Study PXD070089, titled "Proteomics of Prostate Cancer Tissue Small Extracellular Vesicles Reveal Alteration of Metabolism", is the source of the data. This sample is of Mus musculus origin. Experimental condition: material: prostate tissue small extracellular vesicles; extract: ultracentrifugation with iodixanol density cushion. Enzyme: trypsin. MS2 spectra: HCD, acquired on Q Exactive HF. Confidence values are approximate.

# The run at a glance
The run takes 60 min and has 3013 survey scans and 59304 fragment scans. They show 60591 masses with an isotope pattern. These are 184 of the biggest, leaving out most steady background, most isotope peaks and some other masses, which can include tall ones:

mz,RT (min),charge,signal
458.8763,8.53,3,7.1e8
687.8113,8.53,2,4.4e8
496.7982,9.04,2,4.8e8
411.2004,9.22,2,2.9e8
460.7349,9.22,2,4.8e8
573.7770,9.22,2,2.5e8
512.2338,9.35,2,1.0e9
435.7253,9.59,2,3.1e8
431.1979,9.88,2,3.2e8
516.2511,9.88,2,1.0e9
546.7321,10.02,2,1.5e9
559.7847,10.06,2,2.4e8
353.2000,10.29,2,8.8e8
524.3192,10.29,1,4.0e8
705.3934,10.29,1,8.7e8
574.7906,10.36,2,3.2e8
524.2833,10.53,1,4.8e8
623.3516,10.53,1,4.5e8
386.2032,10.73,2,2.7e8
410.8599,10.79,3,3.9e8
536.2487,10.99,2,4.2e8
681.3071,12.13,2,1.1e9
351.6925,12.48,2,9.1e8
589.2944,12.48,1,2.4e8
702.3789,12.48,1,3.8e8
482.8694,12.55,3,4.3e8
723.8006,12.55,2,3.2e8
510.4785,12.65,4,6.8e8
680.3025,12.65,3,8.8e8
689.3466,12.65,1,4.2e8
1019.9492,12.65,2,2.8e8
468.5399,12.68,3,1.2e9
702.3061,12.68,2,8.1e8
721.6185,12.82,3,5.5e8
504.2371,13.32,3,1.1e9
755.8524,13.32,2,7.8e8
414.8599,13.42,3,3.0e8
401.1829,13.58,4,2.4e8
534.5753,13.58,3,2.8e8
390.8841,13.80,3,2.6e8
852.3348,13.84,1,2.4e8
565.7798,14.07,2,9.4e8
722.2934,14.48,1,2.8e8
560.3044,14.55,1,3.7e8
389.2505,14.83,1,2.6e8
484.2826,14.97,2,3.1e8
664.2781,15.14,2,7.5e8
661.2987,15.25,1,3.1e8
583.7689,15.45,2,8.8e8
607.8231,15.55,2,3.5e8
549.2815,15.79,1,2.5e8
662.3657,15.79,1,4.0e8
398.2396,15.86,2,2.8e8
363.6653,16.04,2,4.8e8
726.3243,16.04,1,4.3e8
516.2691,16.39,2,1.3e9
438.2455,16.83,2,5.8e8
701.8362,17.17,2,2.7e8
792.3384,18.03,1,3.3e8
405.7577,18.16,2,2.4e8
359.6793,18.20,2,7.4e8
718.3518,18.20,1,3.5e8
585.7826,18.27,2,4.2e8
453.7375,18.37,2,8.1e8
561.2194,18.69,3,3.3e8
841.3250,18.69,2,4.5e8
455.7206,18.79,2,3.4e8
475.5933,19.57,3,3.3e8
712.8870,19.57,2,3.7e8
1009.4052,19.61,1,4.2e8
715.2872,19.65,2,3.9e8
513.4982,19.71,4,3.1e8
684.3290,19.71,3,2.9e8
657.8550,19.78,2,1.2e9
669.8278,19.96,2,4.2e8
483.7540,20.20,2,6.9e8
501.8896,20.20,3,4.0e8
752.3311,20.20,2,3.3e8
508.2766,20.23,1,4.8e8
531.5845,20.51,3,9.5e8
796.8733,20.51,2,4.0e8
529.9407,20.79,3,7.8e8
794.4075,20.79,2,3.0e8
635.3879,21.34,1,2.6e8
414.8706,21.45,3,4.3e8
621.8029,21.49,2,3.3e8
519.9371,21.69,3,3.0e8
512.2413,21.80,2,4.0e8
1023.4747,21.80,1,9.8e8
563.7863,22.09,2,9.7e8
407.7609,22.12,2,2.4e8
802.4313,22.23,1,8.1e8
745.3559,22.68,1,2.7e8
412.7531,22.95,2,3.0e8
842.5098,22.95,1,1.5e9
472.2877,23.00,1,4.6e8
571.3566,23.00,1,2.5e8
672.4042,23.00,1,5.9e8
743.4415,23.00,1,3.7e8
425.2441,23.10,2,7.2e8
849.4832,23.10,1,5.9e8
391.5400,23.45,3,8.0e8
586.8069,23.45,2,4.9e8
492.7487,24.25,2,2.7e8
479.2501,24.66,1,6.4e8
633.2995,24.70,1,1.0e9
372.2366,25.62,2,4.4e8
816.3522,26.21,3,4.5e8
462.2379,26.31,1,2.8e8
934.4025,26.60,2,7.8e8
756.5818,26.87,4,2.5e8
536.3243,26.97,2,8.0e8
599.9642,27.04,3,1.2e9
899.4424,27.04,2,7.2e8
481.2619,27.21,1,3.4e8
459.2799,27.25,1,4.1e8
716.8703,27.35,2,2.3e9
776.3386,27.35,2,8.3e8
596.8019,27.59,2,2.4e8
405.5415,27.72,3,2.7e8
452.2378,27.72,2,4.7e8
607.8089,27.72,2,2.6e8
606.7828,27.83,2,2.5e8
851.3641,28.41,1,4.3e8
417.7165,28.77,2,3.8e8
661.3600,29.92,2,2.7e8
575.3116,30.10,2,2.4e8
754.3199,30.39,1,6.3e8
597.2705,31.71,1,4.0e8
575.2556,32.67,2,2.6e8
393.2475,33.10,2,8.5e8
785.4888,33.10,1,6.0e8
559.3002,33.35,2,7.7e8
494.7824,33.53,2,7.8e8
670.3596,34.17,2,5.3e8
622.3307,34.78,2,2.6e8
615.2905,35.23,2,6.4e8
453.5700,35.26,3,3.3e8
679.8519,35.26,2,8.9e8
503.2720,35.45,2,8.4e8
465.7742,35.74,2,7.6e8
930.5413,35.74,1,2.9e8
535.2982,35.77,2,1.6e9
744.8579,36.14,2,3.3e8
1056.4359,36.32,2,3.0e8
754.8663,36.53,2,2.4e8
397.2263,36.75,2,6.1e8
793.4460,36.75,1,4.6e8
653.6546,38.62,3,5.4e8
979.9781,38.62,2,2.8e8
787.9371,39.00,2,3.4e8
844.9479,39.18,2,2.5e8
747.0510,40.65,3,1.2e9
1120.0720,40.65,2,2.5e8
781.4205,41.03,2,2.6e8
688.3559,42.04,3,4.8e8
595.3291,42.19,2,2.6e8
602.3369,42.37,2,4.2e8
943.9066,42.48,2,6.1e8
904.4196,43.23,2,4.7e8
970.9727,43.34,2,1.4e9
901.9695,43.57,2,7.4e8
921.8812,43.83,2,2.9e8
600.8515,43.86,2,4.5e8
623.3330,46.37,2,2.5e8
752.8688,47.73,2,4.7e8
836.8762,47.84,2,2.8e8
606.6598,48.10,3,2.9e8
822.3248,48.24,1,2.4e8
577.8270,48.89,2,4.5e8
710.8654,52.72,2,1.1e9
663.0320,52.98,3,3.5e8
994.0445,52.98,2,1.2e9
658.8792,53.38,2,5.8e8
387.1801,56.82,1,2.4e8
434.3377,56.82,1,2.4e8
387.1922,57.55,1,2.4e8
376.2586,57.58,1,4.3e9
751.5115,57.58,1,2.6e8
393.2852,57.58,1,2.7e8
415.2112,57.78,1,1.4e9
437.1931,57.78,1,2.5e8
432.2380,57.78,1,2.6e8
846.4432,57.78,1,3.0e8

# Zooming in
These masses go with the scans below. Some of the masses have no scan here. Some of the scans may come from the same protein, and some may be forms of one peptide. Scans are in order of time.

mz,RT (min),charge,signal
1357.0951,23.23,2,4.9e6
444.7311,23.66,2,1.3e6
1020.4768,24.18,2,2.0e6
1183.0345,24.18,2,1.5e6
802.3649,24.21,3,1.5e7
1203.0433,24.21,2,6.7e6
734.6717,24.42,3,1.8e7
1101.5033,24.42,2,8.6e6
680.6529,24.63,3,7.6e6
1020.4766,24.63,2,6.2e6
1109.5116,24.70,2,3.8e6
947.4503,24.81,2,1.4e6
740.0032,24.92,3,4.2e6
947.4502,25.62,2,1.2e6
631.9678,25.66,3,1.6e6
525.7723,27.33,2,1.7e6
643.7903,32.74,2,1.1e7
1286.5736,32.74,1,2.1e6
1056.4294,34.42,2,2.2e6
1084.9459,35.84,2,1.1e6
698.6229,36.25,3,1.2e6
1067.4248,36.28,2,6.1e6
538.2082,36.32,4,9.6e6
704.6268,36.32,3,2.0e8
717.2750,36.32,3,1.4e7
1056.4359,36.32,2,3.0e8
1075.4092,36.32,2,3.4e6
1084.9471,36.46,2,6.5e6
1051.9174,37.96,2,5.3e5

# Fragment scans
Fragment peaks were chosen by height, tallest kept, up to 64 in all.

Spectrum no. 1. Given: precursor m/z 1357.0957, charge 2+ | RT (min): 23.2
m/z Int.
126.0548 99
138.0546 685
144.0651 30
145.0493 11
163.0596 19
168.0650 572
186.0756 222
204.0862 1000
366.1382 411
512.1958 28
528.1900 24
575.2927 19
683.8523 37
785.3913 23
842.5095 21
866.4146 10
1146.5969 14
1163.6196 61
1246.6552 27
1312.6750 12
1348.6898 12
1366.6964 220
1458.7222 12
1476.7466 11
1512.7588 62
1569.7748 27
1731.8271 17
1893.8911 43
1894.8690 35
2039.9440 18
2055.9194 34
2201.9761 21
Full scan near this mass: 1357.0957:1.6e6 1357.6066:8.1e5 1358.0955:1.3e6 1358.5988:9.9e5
Leading candidate: unassigned

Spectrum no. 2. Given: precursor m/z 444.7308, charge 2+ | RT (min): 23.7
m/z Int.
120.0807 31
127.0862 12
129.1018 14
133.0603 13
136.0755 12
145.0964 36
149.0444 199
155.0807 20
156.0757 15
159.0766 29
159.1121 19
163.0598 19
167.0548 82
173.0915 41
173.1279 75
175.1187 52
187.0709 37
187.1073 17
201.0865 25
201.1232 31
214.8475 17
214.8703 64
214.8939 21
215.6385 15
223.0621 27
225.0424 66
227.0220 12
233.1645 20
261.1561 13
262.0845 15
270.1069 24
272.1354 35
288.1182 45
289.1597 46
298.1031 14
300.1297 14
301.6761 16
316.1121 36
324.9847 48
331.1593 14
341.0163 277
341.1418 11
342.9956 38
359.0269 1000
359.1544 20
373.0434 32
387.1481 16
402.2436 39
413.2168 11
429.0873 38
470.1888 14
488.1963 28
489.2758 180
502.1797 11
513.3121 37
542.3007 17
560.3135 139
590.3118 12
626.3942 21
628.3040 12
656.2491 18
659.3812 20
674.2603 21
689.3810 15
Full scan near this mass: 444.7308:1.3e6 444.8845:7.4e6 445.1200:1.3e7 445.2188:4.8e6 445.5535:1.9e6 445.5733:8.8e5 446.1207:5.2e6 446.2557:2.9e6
Leading candidate: IFTNISGH
Confidence: less likely
Protein: Mucin-2 (Fcgbpl1, E9PVG8), if the peptide is right
Annotated peaks: 120.0807 (immonium F); 156.0757 (y1+); 233.1645 (a2+); 261.1561 (b2+); 300.1297 (y3+); 413.2168 (y4+); 628.3040 (y6+)

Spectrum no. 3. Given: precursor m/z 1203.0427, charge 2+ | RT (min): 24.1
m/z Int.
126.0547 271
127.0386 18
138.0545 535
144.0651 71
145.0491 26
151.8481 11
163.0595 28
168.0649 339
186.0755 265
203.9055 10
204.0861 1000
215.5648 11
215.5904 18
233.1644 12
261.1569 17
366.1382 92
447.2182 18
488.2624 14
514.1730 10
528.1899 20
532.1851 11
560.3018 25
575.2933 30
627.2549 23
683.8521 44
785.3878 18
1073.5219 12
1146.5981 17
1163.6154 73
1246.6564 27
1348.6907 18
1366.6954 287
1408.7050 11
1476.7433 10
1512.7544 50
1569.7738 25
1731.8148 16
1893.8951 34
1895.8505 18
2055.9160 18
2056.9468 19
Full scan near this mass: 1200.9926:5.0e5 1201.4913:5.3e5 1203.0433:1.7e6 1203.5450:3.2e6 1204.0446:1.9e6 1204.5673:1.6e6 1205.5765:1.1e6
Leading candidate: IFTN(HexNAc3Hex3Fuc1)ISGHFK
Confidence: highly likely
Protein: Mucin-2 (Fcgbpl1, E9PVG8)
Annotated peaks: 138.0545 (HexNAc fragment); 144.0651 (HexNAc fragment); 168.0649 (HexNAc-2H2O); 186.0755 (HexNAc-H2O); 204.0861 (HexNAc); 233.1644 (a2+); 261.1569 (b2+); 366.1382 (HexHexNAc); 488.2624 (y4+); 528.1899 (Hex2HexNAc); 575.2933 (y5+); 683.8521 (Y1++); 785.3878 (y7-NH3+); 1163.6154 (Y0+); 1366.6954 (Y1+); 1512.7544 (Y1+Fuc+); 1569.7738 (Y2+); 1731.8148 (Y3+); 1893.8951 (Y4+); 2055.9160 (Y5+)

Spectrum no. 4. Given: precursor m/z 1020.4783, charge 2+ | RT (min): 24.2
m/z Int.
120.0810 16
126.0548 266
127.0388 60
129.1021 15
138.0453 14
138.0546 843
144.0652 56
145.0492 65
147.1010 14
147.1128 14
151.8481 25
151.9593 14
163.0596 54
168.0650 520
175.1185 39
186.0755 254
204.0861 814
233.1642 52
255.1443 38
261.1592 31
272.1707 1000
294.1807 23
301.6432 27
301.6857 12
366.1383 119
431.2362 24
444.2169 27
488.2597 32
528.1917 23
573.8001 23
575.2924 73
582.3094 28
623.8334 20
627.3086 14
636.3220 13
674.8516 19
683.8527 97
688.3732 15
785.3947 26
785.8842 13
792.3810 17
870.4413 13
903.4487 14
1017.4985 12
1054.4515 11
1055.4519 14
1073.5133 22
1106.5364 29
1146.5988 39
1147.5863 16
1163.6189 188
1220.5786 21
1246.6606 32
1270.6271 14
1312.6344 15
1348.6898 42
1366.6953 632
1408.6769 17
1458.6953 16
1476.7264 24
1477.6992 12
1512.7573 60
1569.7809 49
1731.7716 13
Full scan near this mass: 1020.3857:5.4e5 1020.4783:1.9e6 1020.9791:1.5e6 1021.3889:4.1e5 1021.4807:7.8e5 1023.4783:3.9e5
Leading candidate: IFTN(HexNAc2Hex2Fuc1)ISGHFK
Confidence: highly likely
Protein: Mucin-2 (Fcgbpl1, E9PVG8)
Annotated peaks: 120.0810 (immonium F); 129.1021 (y1-H2O+); 138.0546 (HexNAc fragment); 144.0652 (HexNAc fragment); 147.1128 (y1+); 168.0650 (HexNAc-2H2O); 186.0755 (HexNAc-H2O); 204.0861 (HexNAc); 233.1642 (a2+); 261.1592 (b2+); 294.1807 (y2+); 366.1383 (HexHexNAc); 431.2362 (y3+); 488.2597 (y4+); 528.1917 (Hex2HexNAc); 575.2924 (y5+); 582.3094 (Y0++); 683.8527 (Y1++); 688.3732 (y6+); 785.3947 (y7-NH3+); 870.4413 (b8+); 1017.4985 (b9+); 1163.6189 (Y0+); 1366.6953 (Y1+); 1512.7573 (Y1+Fuc+); 1569.7809 (Y2+)

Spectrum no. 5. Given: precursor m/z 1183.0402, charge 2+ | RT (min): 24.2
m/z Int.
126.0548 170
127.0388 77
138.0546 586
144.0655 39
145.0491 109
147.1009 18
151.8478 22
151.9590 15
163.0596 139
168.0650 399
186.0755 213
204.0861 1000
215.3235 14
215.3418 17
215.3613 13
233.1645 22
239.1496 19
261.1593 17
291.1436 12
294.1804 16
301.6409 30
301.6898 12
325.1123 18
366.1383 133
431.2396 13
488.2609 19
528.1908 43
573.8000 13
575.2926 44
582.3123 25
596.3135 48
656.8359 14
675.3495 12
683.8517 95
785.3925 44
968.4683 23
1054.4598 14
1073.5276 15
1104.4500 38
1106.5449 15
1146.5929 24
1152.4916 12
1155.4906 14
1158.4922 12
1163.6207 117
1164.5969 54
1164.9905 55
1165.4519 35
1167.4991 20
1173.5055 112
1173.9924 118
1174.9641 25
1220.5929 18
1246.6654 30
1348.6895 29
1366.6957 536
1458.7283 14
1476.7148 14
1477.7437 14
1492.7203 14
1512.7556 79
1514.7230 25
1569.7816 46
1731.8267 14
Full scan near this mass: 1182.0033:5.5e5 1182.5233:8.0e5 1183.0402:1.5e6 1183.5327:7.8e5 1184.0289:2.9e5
Leading candidate: IFTNISGHFK with an N-glycan of about 1200 Da, composition not settled, taking the precursor as the M+1 isotope peak
Confidence: highly likely
Protein: Mucin-2 (Fcgbpl1, E9PVG8)
Annotated peaks: 138.0546 (HexNAc fragment); 144.0655 (HexNAc fragment); 168.0650 (HexNAc-2H2O); 186.0755 (HexNAc-H2O); 204.0861 (HexNAc); 233.1645 (a2+); 261.1593 (b2+); 294.1804 (y2+); 366.1383 (HexHexNAc); 431.2396 (y3+); 488.2609 (y4+); 528.1908 (Hex2HexNAc); 575.2926 (y5+); 582.3123 (Y0++); 683.8517 (Y1++); 785.3925 (y7-NH3+); 1163.6207 (Y0+); 1366.6957 (Y1+); 1512.7556 (Y1+Fuc+); 1569.7816 (Y2+); 1731.8267 (Y3+)

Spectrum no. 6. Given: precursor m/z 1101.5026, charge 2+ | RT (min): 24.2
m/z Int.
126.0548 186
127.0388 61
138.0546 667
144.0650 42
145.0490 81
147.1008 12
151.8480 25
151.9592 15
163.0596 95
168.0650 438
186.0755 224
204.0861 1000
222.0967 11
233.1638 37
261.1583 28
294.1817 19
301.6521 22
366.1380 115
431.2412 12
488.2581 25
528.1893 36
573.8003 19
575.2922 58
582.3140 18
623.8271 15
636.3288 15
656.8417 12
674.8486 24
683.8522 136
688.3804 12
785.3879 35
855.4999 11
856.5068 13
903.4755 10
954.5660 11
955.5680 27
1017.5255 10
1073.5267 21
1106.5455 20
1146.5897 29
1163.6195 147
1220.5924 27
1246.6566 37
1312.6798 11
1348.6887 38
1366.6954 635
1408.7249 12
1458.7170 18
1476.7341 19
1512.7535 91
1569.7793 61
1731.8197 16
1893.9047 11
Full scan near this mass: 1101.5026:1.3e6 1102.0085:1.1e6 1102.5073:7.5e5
Leading candidate: IFTN(HexNAc2Hex3Fuc1)ISGHFK
Confidence: highly likely
Protein: Mucin-2 (Fcgbpl1, E9PVG8)
Annotated peaks: 138.0546 (HexNAc fragment); 144.0650 (HexNAc fragment); 168.0650 (HexNAc-2H2O); 186.0755 (HexNAc-H2O); 204.0861 (HexNAc); 233.1638 (a2+); 261.1583 (b2+); 294.1817 (y2+); 366.1380 (HexHexNAc); 431.2412 (y3+); 488.2581 (y4+); 528.1893 (Hex2HexNAc); 575.2922 (y5+); 582.3140 (Y0++); 683.8522 (Y1++); 688.3804 (y6+); 785.3879 (y7-NH3+); 903.4755 (y8+); 1017.5255 (b9+); 1163.6195 (Y0+); 1366.6954 (Y1+); 1512.7535 (Y1+Fuc+); 1569.7793 (Y2+); 1731.8197 (Y3+); 1893.9047 (Y4+)

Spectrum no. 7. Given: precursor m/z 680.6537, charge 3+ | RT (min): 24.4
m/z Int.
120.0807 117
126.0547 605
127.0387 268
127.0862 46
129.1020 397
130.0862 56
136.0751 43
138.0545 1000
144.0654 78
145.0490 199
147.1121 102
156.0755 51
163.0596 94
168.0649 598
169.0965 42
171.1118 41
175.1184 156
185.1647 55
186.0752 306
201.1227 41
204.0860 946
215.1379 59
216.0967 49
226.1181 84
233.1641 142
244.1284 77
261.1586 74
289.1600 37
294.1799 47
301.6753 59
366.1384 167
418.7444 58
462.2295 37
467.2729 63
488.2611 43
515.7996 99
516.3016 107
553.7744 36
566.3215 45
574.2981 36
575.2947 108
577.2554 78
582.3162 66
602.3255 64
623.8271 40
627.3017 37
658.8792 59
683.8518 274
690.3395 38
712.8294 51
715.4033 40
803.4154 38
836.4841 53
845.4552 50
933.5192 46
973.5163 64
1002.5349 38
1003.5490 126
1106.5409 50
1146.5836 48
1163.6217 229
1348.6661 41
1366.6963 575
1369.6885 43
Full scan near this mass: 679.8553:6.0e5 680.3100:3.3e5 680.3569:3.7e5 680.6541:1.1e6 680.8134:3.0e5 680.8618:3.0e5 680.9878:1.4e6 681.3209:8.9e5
Leading candidate: IFTN(HexNAc2Hex2Fuc1)ISGHFK
Confidence: highly likely
Protein: Mucin-2 (Fcgbpl1, E9PVG8)
Annotated peaks: 120.0807 (immonium F); 129.1020 (y1-H2O+); 130.0862 (y1-NH3+); 138.0545 (HexNAc fragment); 144.0654 (HexNAc fragment); 147.1121 (y1+); 168.0649 (HexNAc-2H2O); 186.0752 (HexNAc-H2O); 201.1227 (internal IS); 204.0860 (HexNAc); 216.0967 (internal TN); 233.1641 (a2+); 261.1586 (b2+); 294.1799 (y2+); 366.1384 (HexHexNAc); 488.2611 (y4+); 575.2947 (y5+); 582.3162 (Y0++); 683.8518 (Y1++); 1163.6217 (Y0+); 1366.6963 (Y1+)

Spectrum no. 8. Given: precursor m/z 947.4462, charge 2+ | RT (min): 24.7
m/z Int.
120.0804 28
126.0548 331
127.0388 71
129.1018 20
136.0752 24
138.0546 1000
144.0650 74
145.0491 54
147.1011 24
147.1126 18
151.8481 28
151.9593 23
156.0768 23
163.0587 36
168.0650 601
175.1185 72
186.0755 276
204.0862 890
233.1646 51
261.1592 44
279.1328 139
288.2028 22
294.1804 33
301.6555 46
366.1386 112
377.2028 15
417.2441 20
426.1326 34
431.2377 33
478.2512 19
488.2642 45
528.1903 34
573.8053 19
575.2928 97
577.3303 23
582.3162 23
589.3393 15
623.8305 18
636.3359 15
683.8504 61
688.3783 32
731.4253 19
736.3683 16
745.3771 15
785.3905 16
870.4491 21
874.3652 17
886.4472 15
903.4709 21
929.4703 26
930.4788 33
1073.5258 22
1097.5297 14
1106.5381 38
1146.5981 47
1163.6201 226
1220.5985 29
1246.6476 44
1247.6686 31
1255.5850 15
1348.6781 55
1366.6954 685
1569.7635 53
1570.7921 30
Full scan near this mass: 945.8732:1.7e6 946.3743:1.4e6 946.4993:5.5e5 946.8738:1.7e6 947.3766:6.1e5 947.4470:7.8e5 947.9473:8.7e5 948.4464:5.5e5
Leading candidate: IFTN(HexNAc2Hex2)ISGHFK
Confidence: highly likely
Protein: Mucin-2 (Fcgbpl1, E9PVG8)
Annotated peaks: 120.0804 (immonium F); 129.1018 (y1-H2O+); 138.0546 (HexNAc fragment); 144.0650 (HexNAc fragment); 147.1126 (y1+); 168.0650 (HexNAc-2H2O); 186.0755 (HexNAc-H2O); 204.0862 (HexNAc); 233.1646 (a2+); 261.1592 (b2+); 294.1804 (y2+); 366.1386 (HexHexNAc); 431.2377 (y3+); 488.2642 (y4+); 528.1903 (Hex2HexNAc); 575.2928 (y5+); 582.3162 (Y0++); 589.3393 (b5+); 683.8504 (Y1++); 688.3783 (y6+); 785.3905 (y7-NH3+); 870.4491 (b8+); 886.4472 (y8-NH3+); 903.4709 (y8+); 1163.6201 (Y0+); 1366.6954 (Y1+); 1569.7635 (Y2+)

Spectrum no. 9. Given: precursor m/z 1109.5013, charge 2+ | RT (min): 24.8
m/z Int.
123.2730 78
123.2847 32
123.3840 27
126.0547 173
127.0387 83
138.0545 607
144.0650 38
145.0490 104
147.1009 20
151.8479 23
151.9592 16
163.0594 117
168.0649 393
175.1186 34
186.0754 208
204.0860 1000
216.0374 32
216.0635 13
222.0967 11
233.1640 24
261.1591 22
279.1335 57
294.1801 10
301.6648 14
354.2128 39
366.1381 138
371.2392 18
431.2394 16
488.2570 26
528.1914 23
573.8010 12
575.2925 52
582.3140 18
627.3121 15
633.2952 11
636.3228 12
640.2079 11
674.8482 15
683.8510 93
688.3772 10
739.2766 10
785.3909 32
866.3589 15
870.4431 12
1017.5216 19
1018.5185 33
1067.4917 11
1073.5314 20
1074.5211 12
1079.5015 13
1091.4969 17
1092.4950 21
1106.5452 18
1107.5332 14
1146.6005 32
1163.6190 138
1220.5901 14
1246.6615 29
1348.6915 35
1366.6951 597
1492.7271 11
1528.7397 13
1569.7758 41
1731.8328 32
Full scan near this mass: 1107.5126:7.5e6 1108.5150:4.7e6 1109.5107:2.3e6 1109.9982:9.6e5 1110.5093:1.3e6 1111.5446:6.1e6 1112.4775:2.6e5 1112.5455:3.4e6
Leading candidate: IFTN(HexNAc2Hex4)ISGHFK
Confidence: highly likely
Protein: Mucin-2 (Fcgbpl1, E9PVG8)
Annotated peaks: 138.0545 (HexNAc fragment); 144.0650 (HexNAc fragment); 168.0649 (HexNAc-2H2O); 186.0754 (HexNAc-H2O); 204.0860 (HexNAc); 233.1640 (a2+); 261.1591 (b2+); 294.1801 (y2+); 366.1381 (HexHexNAc); 431.2394 (y3+); 488.2570 (y4+); 528.1914 (Hex2HexNAc); 575.2925 (y5+); 582.3140 (Y0++); 683.8510 (Y1++); 688.3772 (y6+); 785.3909 (y7-NH3+); 870.4431 (b8+); 1017.5216 (b9+); 1163.6190 (Y0+); 1366.6951 (Y1+); 1569.7758 (Y2+); 1731.8328 (Y3+)

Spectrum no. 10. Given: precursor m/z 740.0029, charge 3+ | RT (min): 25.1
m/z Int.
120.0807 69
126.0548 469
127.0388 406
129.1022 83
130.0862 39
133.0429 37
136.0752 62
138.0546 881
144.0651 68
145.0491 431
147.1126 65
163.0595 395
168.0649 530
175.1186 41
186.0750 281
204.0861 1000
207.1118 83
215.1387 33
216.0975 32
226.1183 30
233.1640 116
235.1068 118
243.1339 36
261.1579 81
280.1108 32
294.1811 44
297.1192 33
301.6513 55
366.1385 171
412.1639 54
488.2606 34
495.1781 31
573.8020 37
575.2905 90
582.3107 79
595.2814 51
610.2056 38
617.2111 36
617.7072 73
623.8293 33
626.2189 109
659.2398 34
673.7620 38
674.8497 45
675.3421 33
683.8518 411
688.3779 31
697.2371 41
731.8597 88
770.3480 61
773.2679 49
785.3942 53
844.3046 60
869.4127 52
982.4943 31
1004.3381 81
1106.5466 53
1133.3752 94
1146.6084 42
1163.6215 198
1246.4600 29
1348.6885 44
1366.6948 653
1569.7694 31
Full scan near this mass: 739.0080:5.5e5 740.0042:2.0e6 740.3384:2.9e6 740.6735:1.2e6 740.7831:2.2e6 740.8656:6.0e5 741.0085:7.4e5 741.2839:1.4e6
Leading candidate: IFTN(HexNAc2Hex4)ISGHFK
Confidence: highly likely
Protein: Mucin-2 (Fcgbpl1, E9PVG8)
Annotated peaks: 120.0807 (immonium F); 129.1022 (y1-H2O+); 130.0862 (y1-NH3+); 138.0546 (HexNAc fragment); 144.0651 (HexNAc fragment); 147.1126 (y1+); 168.0649 (HexNAc-2H2O); 186.0750 (HexNAc-H2O); 204.0861 (HexNAc); 216.0975 (internal TN); 233.1640 (a2+); 261.1579 (b2+); 294.1811 (y2+); 366.1385 (HexHexNAc); 488.2606 (y4+); 575.2905 (y5+); 582.3107 (Y0++); 683.8518 (Y1++); 688.3779 (y6+); 785.3942 (y7-NH3+); 1163.6215 (Y0+); 1366.6948 (Y1+); 1569.7694 (Y2+)

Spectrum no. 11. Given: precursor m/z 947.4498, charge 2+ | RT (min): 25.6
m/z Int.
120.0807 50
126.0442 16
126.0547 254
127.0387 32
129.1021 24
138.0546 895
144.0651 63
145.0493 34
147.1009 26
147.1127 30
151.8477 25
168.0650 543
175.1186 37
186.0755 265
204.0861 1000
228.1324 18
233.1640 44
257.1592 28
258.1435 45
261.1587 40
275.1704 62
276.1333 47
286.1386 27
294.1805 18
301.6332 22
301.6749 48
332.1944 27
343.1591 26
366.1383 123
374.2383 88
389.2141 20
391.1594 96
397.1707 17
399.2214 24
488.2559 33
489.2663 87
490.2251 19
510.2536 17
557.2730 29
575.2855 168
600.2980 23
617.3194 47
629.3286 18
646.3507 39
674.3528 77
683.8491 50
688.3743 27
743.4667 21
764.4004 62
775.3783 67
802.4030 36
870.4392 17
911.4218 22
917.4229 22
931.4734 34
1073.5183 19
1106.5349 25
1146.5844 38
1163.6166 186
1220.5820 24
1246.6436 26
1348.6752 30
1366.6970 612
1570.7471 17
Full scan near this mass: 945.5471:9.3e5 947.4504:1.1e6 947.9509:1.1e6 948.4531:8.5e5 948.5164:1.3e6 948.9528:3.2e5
Leading candidate: IFTN(HexNAc2Hex2)ISGHFK
Confidence: highly likely
Protein: Mucin-2 (Fcgbpl1, E9PVG8)
Annotated peaks: 120.0807 (immonium F); 129.1021 (y1-H2O+); 138.0546 (HexNAc fragment); 144.0651 (HexNAc fragment); 147.1127 (y1+); 168.0650 (HexNAc-2H2O); 186.0755 (HexNAc-H2O); 204.0861 (HexNAc); 228.1324 (internal NI); 233.1640 (a2+); 258.1435 (internal ISG); 261.1587 (b2+); 294.1805 (y2+); 366.1383 (HexHexNAc); 488.2559 (y4+); 557.2730 (y5-H2O+); 575.2855 (y5+); 683.8491 (Y1++); 688.3743 (y6+); 870.4392 (b8+); 1163.6166 (Y0+); 1366.6970 (Y1+)

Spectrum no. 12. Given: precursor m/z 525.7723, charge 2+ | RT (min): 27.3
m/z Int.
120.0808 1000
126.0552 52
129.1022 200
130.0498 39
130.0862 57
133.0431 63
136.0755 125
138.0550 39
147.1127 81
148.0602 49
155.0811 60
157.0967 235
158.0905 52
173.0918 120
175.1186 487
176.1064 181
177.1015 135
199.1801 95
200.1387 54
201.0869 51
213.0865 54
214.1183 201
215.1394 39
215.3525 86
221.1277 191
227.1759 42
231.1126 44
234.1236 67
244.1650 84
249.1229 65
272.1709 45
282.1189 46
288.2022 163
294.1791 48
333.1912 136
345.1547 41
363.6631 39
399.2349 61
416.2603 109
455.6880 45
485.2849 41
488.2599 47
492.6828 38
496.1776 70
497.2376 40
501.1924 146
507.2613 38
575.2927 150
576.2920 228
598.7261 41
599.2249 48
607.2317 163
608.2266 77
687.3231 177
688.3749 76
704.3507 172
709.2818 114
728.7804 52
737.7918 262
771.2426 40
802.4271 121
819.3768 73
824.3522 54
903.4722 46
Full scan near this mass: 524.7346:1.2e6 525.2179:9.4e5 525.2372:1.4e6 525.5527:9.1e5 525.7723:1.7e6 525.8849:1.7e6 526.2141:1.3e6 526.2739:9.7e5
Leading candidate: FTNISGHFK
Confidence: almost certain
Protein: Mucin-2 (Fcgbpl1, E9PVG8)
Annotated peaks: 120.0808 (immonium F); 129.1022 (y1-H2O+); 130.0862 (y1-NH3+); 147.1127 (y1+); 221.1277 (a2+); 231.1126 (b2-H2O+); 249.1229 (b2+); 282.1189 (internal SGH); 294.1791 (y2+); 345.1547 (b3-H2O+); 488.2599 (y4+); 575.2927 (y5+); 688.3749 (y6+); 802.4271 (y7+); 903.4722 (y8+)

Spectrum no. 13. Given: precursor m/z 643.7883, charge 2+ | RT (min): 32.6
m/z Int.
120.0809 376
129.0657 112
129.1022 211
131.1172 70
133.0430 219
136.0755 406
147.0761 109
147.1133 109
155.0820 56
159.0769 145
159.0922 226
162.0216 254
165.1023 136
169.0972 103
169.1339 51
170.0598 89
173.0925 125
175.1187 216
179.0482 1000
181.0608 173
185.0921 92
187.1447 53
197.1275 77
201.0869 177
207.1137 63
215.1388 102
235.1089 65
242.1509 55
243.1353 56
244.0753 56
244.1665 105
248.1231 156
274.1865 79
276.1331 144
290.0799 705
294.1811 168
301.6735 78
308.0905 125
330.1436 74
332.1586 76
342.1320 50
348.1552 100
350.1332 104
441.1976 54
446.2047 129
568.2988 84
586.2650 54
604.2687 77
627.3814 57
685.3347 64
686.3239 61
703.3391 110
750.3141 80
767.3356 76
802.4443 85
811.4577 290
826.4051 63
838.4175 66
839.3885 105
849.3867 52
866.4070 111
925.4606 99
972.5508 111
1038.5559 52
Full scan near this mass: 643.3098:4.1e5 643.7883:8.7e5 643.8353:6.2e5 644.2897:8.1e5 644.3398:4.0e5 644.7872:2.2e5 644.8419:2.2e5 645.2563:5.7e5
Leading candidate: VPAYNSAYIEC(cam)
Confidence: almost certain
Protein: Mucin-2 (Fcgbpl1, E9PVG8)
Annotated peaks: 133.0430 (immonium C(cam)); 136.0755 (immonium Y); 169.1339 (a2+); 179.0482 (y1+); 197.1275 (b2+); 290.0799 (y2-H2O+); 308.0905 (y2+); 332.1586 (internal PAY); 446.2047 (internal PAYN); 604.2687 (internal PAYNSA); 685.3347 (b7-H2O+); 703.3391 (b7+); 866.4070 (b8+)

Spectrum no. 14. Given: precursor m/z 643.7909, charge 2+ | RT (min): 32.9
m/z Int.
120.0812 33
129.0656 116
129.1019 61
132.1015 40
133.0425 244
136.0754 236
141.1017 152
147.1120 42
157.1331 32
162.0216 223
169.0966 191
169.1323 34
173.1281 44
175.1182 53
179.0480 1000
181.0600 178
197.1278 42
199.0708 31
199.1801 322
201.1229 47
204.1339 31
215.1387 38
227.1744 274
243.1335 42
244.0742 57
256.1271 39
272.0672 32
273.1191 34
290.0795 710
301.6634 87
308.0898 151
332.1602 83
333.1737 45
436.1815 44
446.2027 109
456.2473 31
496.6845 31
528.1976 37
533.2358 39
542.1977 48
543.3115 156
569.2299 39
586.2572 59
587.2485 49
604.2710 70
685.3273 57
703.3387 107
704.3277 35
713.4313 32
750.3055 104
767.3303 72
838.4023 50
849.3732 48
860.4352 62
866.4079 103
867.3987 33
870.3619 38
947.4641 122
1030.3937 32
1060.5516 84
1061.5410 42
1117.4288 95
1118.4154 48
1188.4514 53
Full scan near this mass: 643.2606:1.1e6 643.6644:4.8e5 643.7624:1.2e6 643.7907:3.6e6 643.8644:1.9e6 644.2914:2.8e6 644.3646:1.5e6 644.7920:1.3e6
The same precursor as scan 13 and at about the same time. Recurring here: scan 13's b2+, b7+, b8+, y1+ and y2+.
Leading candidate: VPAYNSAYIEC(cam)
Confidence: almost certain
Protein: Mucin-2 (Fcgbpl1, E9PVG8)
Annotated peaks: 133.0425 (immonium C(cam)); 136.0754 (immonium Y); 169.1323 (a2+); 179.0480 (y1+); 197.1278 (b2+); 273.1191 (internal NSA); 290.0795 (y2-H2O+); 308.0898 (y2+); 332.1602 (internal PAY); 436.1815 (internal AYNS); 446.2027 (internal PAYN); 533.2358 (internal PAYNS); 604.2710 (internal PAYNSA); 685.3273 (b7-H2O+); 703.3387 (b7+); 838.4023 (a8+); 849.3732 (b8-NH3+); 866.4079 (b8+)

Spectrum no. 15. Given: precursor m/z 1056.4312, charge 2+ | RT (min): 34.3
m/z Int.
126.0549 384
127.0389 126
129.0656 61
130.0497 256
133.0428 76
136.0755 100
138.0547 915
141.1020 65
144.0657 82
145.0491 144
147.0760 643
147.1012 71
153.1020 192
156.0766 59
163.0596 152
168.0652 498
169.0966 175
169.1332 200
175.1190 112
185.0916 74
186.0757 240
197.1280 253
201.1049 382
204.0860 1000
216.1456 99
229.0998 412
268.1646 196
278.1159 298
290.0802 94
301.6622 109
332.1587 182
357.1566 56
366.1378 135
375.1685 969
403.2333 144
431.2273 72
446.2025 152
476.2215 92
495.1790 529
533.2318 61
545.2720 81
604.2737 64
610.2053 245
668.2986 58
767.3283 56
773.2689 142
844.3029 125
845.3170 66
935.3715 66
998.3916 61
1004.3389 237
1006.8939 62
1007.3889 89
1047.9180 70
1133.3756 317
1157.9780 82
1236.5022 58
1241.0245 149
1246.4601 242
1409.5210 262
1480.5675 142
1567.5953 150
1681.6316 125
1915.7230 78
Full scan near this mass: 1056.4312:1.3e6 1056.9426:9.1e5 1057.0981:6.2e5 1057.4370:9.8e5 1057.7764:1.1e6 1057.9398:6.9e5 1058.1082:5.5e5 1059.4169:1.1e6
Compared with scan 14, the neutral mass is about 825.28 Da heavier. Shared peaks include that scan's b2+. Moved by the same mass: scan 14's y1+ to 1004.3389 (y7+ here), y2+ to 1133.3756 (y8+ here).
Leading candidate: VPAYNSAYIEC(cam)AYDC(cam)C(cam)R
Confidence: almost certain
Protein: Mucin-2 (Fcgbpl1, E9PVG8)
Annotated peaks: 133.0428 (immonium C(cam)); 136.0755 (immonium Y); 169.1332 (a2+); 175.1190 (y1+); 197.1280 (b2+); 268.1646 (b3+); 332.1587 (internal PAY); 403.2333 (a4+); 431.2273 (b4+); 446.2025 (internal PAYN); 495.1790 (y3+); 533.2318 (internal PAYNS); 545.2720 (b5+); 604.2737 (internal PAYNSA); 610.2053 (y4+); 773.2689 (y5+); 844.3029 (y6+); 998.3916 (y16-NH3++); 1004.3389 (y7+); 1006.8939 (y16++); 1007.3889 (y16++ isotope); 1047.9180 (parent-NH3++); 1133.3756 (y8+); 1246.4601 (y9+); 1409.5210 (y10+); 1480.5675 (y11+); 1567.5953 (y12+); 1681.6316 (y13+); 1915.7230 (y15+)

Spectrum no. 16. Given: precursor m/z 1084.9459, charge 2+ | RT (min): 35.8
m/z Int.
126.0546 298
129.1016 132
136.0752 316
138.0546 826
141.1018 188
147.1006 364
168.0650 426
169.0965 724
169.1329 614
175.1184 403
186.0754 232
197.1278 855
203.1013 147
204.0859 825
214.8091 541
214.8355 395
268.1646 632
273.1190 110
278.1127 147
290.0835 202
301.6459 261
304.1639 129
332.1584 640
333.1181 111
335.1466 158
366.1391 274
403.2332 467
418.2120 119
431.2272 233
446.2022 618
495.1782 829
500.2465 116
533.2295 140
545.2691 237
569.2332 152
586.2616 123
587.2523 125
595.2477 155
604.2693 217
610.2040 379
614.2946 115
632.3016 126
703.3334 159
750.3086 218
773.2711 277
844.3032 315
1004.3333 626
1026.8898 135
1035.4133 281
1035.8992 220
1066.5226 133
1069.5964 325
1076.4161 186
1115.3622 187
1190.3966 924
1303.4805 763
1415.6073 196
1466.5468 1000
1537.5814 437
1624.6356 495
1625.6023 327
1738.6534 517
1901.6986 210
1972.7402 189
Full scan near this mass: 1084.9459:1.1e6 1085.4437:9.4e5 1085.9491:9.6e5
Relative to scan 15, the neutral mass is about 57.03 Da heavier. Recurring here: that scan's b4+, b5+, y1+, y3+, y4+, y5+, y6+ and y7+. Moved by the same mass: scan 15's y8+ to 1190.3966, y9+ to 1303.4805, y10+ to 1466.5468, y11+ to 1537.5814, y13+ to 1738.6534.
Leading candidate: VPAYNSAYIE(cam)C(cam)AYDC(cam)C(cam)R
Confidence: highly likely
Protein: Mucin-2 (Fcgbpl1, E9PVG8)
Annotated peaks: 136.0752 (immonium Y); 141.1018 (internal PA-CO); 169.0965 (internal PA); 169.1329 (a2+); 175.1184 (y1+); 197.1278 (b2+); 268.1646 (b3+); 273.1190 (internal NSA); 278.1127 (internal YN); 332.1584 (internal PAY); 335.1466 (y2+); 403.2332 (a4+); 431.2272 (b4+); 446.2022 (internal PAYN); 495.1782 (y3+); 533.2295 (internal PAYNS); 545.2691 (b5+); 604.2693 (internal PAYNSA); 610.2040 (y4+); 614.2946 (b6-H2O+); 632.3016 (b6+); 703.3334 (b7+); 773.2711 (y5+); 844.3032 (y6+); 1004.3333 (y7+); 1026.8898 (y16-NH3++); 1035.4133 (y16++); 1190.3966 (y8+); 1303.4805 (y9+); 1466.5468 (y10+); 1537.5814 (y11+); 1738.6534 (y13+); 1972.7402 (y15+)

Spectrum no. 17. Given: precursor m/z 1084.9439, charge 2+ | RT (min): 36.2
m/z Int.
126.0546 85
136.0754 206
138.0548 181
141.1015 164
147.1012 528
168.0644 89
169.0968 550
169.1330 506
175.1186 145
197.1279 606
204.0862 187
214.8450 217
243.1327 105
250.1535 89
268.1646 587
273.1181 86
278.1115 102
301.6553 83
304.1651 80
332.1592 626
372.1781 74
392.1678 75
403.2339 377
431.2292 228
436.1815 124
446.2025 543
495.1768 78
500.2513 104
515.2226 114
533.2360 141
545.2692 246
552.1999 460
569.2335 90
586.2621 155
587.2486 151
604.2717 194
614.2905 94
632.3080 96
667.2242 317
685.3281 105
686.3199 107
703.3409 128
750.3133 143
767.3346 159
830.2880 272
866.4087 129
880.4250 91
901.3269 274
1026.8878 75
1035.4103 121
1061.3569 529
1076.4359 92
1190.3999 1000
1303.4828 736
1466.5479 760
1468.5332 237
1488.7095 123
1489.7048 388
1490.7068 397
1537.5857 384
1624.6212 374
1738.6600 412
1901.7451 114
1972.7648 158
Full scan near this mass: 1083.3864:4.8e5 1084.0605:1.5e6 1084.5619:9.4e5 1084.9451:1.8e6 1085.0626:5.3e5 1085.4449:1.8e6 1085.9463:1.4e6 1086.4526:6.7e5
Same precursor as scan 16 and at about the same time. A modification may sit on another residue here, which would move the fragments between the two sites. Shared peaks include scan 16's y3+, y8+, y9+, y10+, y11+, y13+, y15+ and y16++.
Leading candidate: VPAYNSAYIEC(cam)AYD(cam)C(cam)C(cam)R
Confidence: more likely than not
Protein: Mucin-2 (Fcgbpl1, E9PVG8), if the peptide is right
Annotated peaks: 136.0754 (immonium Y); 141.1015 (internal PA-CO); 169.0968 (internal PA); 169.1330 (a2+); 175.1186 (y1+); 197.1279 (b2+); 243.1327 (internal IE); 250.1535 (b3-H2O+); 268.1646 (b3+); 273.1181 (internal NSA); 278.1115 (internal YN); 332.1592 (internal PAY); 403.2339 (a4+); 431.2292 (b4+); 436.1815 (internal AYNS); 446.2025 (internal PAYN); 495.1768 (y3+); 533.2360 (internal PAYNS); 545.2692 (b5+); 604.2717 (internal PAYNSA); 614.2905 (b6-H2O+); 632.3080 (b6+); 667.2242 (y4+); 685.3281 (b7-H2O+); 686.3199 (b7-NH3+); 703.3409 (b7+); 830.2880 (y5+); 866.4087 (b8+); 901.3269 (y6+); 1026.8878 (y16-NH3++); 1035.4103 (y16++); 1061.3569 (y7+); 1076.4359 (parent-NH3++); 1190.3999 (y8+); 1303.4828 (y9+); 1466.5479 (y10+); 1537.5857 (y11+); 1624.6212 (y12+); 1738.6600 (y13+); 1972.7648 (y15+)

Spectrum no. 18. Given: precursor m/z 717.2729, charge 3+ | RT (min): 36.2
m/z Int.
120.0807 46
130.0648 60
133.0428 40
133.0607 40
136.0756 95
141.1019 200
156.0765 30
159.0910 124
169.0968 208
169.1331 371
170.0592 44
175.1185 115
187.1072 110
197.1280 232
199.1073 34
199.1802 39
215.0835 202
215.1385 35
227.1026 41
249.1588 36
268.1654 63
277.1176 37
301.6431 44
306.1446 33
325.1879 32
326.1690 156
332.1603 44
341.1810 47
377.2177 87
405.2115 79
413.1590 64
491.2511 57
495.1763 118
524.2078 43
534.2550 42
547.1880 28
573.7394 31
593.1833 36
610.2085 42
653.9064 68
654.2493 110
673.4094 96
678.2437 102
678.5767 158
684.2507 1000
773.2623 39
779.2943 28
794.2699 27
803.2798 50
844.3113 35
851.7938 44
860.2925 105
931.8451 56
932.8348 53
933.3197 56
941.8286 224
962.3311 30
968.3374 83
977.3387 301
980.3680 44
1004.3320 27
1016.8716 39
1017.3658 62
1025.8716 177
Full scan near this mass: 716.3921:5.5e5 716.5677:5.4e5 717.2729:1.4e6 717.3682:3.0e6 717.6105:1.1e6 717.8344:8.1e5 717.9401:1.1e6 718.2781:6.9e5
Relative to scan 16, this peptide measures about 19.08 Da lighter. Shared peaks include scan 16's b2+, b3+, y1+, y3+, y4+, y5+, y6+ and y7+. Moved by the same mass, divided by the ion's charge: that scan's y16++ to 1025.8716.
Leading candidate: VPAYNSAYIEC(cam)AYDC(cam)C(cam)R with a calcium ion in place of two protons (+37.947 Da) (unlocalised)
Confidence: highly likely
Protein: Mucin-2 (Fcgbpl1, E9PVG8)
Annotated peaks: 133.0428 (immonium C(cam)); 136.0756 (immonium Y); 169.1331 (a2+); 175.1185 (y1+); 197.1280 (b2+); 268.1654 (b3+); 332.1603 (internal PAY); 495.1763 (y3+); 593.1833 (y4-NH3+); 610.2085 (y4+); 684.2507 (y16+++); 773.2623 (y5+); 794.2699 (y12-H2O++); 803.2798 (y12++); 844.3113 (y6+); 851.7938 (y13-NH3++); 860.2925 (y13++); 932.8348 (y14-H2O++); 933.3197 (y14-NH3++); 941.8286 (y14++); 968.3374 (y15-H2O++); 977.3387 (y15++); 1004.3320 (y7+); 1016.8716 (y16-H2O++); 1017.3658 (y16-NH3++); 1025.8716 (y16++)

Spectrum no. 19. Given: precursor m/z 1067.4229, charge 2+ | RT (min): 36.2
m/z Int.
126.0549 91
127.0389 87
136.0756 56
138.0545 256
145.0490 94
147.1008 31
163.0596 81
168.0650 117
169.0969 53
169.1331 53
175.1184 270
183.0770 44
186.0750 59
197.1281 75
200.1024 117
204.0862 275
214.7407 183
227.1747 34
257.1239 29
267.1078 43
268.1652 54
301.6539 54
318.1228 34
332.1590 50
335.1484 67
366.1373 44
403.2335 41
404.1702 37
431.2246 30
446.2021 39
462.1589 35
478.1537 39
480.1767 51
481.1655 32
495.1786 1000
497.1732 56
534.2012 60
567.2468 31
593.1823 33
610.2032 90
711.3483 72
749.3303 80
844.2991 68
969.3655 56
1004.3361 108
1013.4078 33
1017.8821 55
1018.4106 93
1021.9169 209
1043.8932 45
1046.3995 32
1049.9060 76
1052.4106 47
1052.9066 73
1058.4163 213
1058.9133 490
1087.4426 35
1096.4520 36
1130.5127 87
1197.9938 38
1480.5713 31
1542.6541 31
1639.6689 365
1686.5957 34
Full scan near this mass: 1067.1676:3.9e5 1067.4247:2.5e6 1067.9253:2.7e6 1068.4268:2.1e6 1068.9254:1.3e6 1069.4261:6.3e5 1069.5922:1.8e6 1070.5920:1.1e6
Leading candidate: unassigned

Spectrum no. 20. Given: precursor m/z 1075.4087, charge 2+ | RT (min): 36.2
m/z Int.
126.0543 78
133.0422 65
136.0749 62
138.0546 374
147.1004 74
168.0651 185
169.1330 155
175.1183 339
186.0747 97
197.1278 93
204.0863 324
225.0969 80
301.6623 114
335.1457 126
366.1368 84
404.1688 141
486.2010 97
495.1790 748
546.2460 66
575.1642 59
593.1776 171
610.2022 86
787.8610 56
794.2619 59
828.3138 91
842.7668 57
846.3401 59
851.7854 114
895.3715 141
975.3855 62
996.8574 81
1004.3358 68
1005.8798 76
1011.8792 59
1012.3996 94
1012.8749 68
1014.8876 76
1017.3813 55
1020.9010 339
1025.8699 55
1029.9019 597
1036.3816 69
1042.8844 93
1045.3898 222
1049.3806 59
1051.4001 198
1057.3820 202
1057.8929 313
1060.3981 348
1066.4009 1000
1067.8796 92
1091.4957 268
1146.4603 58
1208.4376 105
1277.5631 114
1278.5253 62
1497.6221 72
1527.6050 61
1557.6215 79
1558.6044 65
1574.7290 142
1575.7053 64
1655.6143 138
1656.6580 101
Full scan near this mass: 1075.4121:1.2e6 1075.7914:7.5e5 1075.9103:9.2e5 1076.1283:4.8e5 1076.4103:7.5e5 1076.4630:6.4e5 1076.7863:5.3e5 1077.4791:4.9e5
Leading candidate: VPAYNSAYIEC(cam)AYDC(cam)C(cam)R with a calcium ion in place of two protons (+37.947 Da) (unlocalised)
Confidence: about even
Protein: Mucin-2 (Fcgbpl1, E9PVG8), if the peptide is right
Annotated peaks: 133.0422 (immonium C(cam)); 136.0749 (immonium Y); 169.1330 (a2+); 175.1183 (y1+); 197.1278 (b2+); 335.1457 (y2+); 495.1790 (y3+); 593.1776 (y4-NH3+); 610.2022 (y4+); 794.2619 (y12-H2O++); 851.7854 (y13-NH3++); 1004.3358 (y7+); 1025.8699 (y16++); 1066.4009 (parent-H2O++); 1655.6143 (b14+)

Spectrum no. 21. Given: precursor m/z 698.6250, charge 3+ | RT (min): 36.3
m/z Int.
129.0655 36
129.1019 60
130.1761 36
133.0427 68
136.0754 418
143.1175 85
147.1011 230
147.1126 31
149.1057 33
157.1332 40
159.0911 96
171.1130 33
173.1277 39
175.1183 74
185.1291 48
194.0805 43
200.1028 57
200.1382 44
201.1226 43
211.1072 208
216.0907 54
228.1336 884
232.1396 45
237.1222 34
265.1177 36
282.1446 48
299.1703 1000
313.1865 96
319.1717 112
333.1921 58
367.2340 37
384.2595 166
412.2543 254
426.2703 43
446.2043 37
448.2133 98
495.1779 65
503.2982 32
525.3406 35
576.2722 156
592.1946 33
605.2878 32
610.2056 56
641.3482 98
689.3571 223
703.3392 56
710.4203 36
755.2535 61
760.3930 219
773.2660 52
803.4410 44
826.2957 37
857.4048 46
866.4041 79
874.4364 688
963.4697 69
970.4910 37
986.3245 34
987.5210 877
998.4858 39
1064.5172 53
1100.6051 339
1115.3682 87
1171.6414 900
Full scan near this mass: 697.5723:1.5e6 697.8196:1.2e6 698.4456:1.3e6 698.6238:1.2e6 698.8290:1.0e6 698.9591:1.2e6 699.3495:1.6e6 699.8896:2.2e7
Leading candidate: no reliable match

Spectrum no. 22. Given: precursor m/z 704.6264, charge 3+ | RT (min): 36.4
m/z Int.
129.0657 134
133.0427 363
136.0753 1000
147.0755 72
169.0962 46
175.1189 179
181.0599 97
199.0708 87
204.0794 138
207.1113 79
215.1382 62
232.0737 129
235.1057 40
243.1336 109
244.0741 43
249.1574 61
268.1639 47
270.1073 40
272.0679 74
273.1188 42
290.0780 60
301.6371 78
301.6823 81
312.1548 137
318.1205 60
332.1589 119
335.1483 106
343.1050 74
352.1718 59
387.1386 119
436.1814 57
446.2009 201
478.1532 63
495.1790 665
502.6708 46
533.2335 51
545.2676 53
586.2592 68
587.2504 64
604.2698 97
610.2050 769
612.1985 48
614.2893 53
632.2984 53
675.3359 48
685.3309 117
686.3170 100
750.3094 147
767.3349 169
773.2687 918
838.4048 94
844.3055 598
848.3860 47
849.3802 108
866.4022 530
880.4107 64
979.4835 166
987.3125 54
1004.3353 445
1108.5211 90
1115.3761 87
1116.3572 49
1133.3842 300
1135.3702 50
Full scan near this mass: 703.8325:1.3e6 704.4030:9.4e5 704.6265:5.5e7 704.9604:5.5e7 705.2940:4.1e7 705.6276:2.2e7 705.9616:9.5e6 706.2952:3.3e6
Same neutral mass as scan 15, at another charge, but 2 min later. The peaks in common include scan 15's b5+, y1+, y3+, y4+, y5+, y6+, y7+ and y8+.
Leading candidate: VPAYNSAYIEC(cam)AYDC(cam)C(cam)R
Confidence: almost certain
Protein: Mucin-2 (Fcgbpl1, E9PVG8)
Annotated peaks: 133.0427 (immonium C(cam)); 136.0753 (immonium Y); 169.0962 (internal PA); 175.1189 (y1+); 204.0794 (internal C(cam)A-CO); 207.1113 (internal AY-CO); 215.1382 (internal IE-CO); 232.0737 (internal C(cam)A); 235.1057 (internal AY); 243.1336 (internal IE); 268.1639 (b3+); 272.0679 (internal EC(cam)-H2O); 273.1188 (internal NSA); 290.0780 (internal EC(cam)); 318.1205 (y2-NH3+); 332.1589 (internal PAY); 335.1483 (y2+); 387.1386 (y5++); 436.1814 (internal AYNS); 446.2009 (internal PAYN); 478.1532 (y3-NH3+); 495.1790 (y3+); 502.6708 (y7++); 533.2335 (internal PAYNS); 545.2676 (b5+); 604.2698 (internal PAYNSA); 610.2050 (y4+); 614.2893 (b6-H2O+); 632.2984 (b6+); 685.3309 (b7-H2O+); 686.3170 (b7-NH3+); 773.2687 (y5+); 838.4048 (a8+); 844.3055 (y6+); 848.3860 (b8-H2O+); 849.3802 (b8-NH3+); 866.4022 (b8+); 979.4835 (b9+); 987.3125 (y7-NH3+); 1004.3353 (y7+); 1108.5211 (b10+); 1115.3761 (y8-H2O+); 1116.3572 (y8-NH3+); 1133.3842 (y8+)

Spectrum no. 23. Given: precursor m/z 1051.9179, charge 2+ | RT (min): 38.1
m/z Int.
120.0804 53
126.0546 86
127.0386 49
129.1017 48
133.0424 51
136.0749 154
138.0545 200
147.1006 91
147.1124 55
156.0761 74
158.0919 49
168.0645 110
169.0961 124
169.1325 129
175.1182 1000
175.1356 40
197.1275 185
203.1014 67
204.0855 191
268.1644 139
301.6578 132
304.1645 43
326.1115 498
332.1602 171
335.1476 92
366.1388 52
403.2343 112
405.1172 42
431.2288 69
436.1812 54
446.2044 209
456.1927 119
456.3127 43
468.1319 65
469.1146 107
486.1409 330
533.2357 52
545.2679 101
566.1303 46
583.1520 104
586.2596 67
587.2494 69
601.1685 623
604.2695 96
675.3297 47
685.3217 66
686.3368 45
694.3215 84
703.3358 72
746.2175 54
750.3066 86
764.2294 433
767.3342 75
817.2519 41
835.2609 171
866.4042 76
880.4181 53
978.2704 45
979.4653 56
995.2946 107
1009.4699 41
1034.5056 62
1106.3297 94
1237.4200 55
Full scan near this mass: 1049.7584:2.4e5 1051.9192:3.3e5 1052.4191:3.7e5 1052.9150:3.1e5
Against scan 15, this peptide measures about 9.03 Da lighter. The peaks in common include that scan's b2+, b3+, b4+, b5+ and y1+. Moved by the same mass: that scan's y3+ to 486.1409, y4+ to 601.1685, y5+ to 764.2294, y6+ to 835.2609, y7+ to 995.2946.
Leading candidate: VPAYNSAYIEC(cam)AYDC(cam)C(triox)R
Confidence: highly likely
Protein: Mucin-2 (Fcgbpl1, E9PVG8)
Annotated peaks: 133.0424 (immonium C(cam)); 136.0749 (immonium Y); 158.0919 (y1-NH3+); 169.0961 (internal PA); 169.1325 (a2+); 175.1182 (y1+); 197.1275 (b2+); 268.1644 (b3+); 326.1115 (y2+); 332.1602 (internal PAY); 403.2343 (a4+); 431.2288 (b4+); 436.1812 (internal AYNS); 446.2044 (internal PAYN); 468.1319 (y3-H2O+); 469.1146 (y3-NH3+); 486.1409 (y3+); 533.2357 (internal PAYNS); 545.2679 (b5+); 583.1520 (y4-H2O+); 601.1685 (y4+); 604.2695 (internal PAYNSA); 685.3217 (b7-H2O+); 703.3358 (b7+); 746.2175 (y5-H2O+); 764.2294 (y5+); 817.2519 (y6-H2O+); 835.2609 (y6+); 866.4042 (b8+); 978.2704 (y7-NH3+); 995.2946 (y7+); 1106.3297 (y8-H2O+); 1237.4200 (y9+)

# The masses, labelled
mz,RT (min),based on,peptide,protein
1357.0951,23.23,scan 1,unassigned,-
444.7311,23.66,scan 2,IFTNISGH (only a guess),"Fcgbpl1, if the peptide is right"
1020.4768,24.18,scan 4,IFTN(HexNAc2Hex2Fuc1)ISGHFK,Fcgbpl1
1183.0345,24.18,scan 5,"IFTNISGHFK, glycosylated (about 1200 Da of glycan, composition uncertain), taking the precursor as the M+1 isotope peak",Fcgbpl1
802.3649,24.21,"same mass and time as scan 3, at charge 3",IFTN(HexNAc3Hex3Fuc1)ISGHFK,Fcgbpl1
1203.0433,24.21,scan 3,IFTN(HexNAc3Hex3Fuc1)ISGHFK,Fcgbpl1
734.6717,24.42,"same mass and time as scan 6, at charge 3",IFTN(HexNAc2Hex3Fuc1)ISGHFK,Fcgbpl1
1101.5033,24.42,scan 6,IFTN(HexNAc2Hex3Fuc1)ISGHFK,Fcgbpl1
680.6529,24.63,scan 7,IFTN(HexNAc2Hex2Fuc1)ISGHFK,Fcgbpl1
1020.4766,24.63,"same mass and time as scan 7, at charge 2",IFTN(HexNAc2Hex2Fuc1)ISGHFK,Fcgbpl1
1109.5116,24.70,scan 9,IFTN(HexNAc2Hex4)ISGHFK,Fcgbpl1
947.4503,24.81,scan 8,IFTN(HexNAc2Hex2)ISGHFK,Fcgbpl1
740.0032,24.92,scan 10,IFTN(HexNAc2Hex4)ISGHFK,Fcgbpl1
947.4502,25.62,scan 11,IFTN(HexNAc2Hex2)ISGHFK,Fcgbpl1
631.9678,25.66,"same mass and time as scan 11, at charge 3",IFTN(HexNAc2Hex2)ISGHFK,Fcgbpl1
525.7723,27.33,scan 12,FTNISGHFK,Fcgbpl1
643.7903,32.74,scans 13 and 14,VPAYNSAYIEC(cam),Fcgbpl1
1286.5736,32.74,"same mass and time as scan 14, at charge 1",VPAYNSAYIEC(cam),Fcgbpl1
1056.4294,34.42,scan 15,VPAYNSAYIEC(cam)AYDC(cam)C(cam)R,Fcgbpl1
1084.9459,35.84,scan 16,VPAYNSAYIE(cam)C(cam)AYDC(cam)C(cam)R,Fcgbpl1
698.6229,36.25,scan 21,unassigned,-
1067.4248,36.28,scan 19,unassigned,-
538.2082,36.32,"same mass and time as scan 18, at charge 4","VPAYNSAYIEC(cam)AYDC(cam)C(cam)R and a calcium ion in place of two protons (+37.947 Da), position not fixed by the fragments",Fcgbpl1
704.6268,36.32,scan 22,VPAYNSAYIEC(cam)AYDC(cam)C(cam)R,Fcgbpl1
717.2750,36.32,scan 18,"VPAYNSAYIEC(cam)AYDC(cam)C(cam)R plus a calcium ion in place of two protons (+37.947 Da), site not determined",Fcgbpl1
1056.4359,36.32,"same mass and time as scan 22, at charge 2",VPAYNSAYIEC(cam)AYDC(cam)C(cam)R,Fcgbpl1
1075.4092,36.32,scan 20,"VPAYNSAYIEC(cam)AYDC(cam)C(cam)R and a calcium ion in place of two protons (+37.947 Da), position not fixed by the fragments (only a guess)","Fcgbpl1, if the peptide is right"
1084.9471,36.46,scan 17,VPAYNSAYIEC(cam)AYD(cam)C(cam)C(cam)R (uncertain),"Fcgbpl1, if the peptide is right"
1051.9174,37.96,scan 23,VPAYNSAYIEC(cam)AYDC(cam)C(triox)R,Fcgbpl1

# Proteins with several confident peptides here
- Scans 3, 4, 5, 6, 7, 8, 9, 10, 11, 12, 13, 14, 15, 16, 18, 22 and 23: 4 peptides of Mucin-2 (Fcgbpl1, E9PVG8). These scans cover residues 649-658 and 663-679 of its 2581 residues. Scans 2, 17 and 20 may belong here too.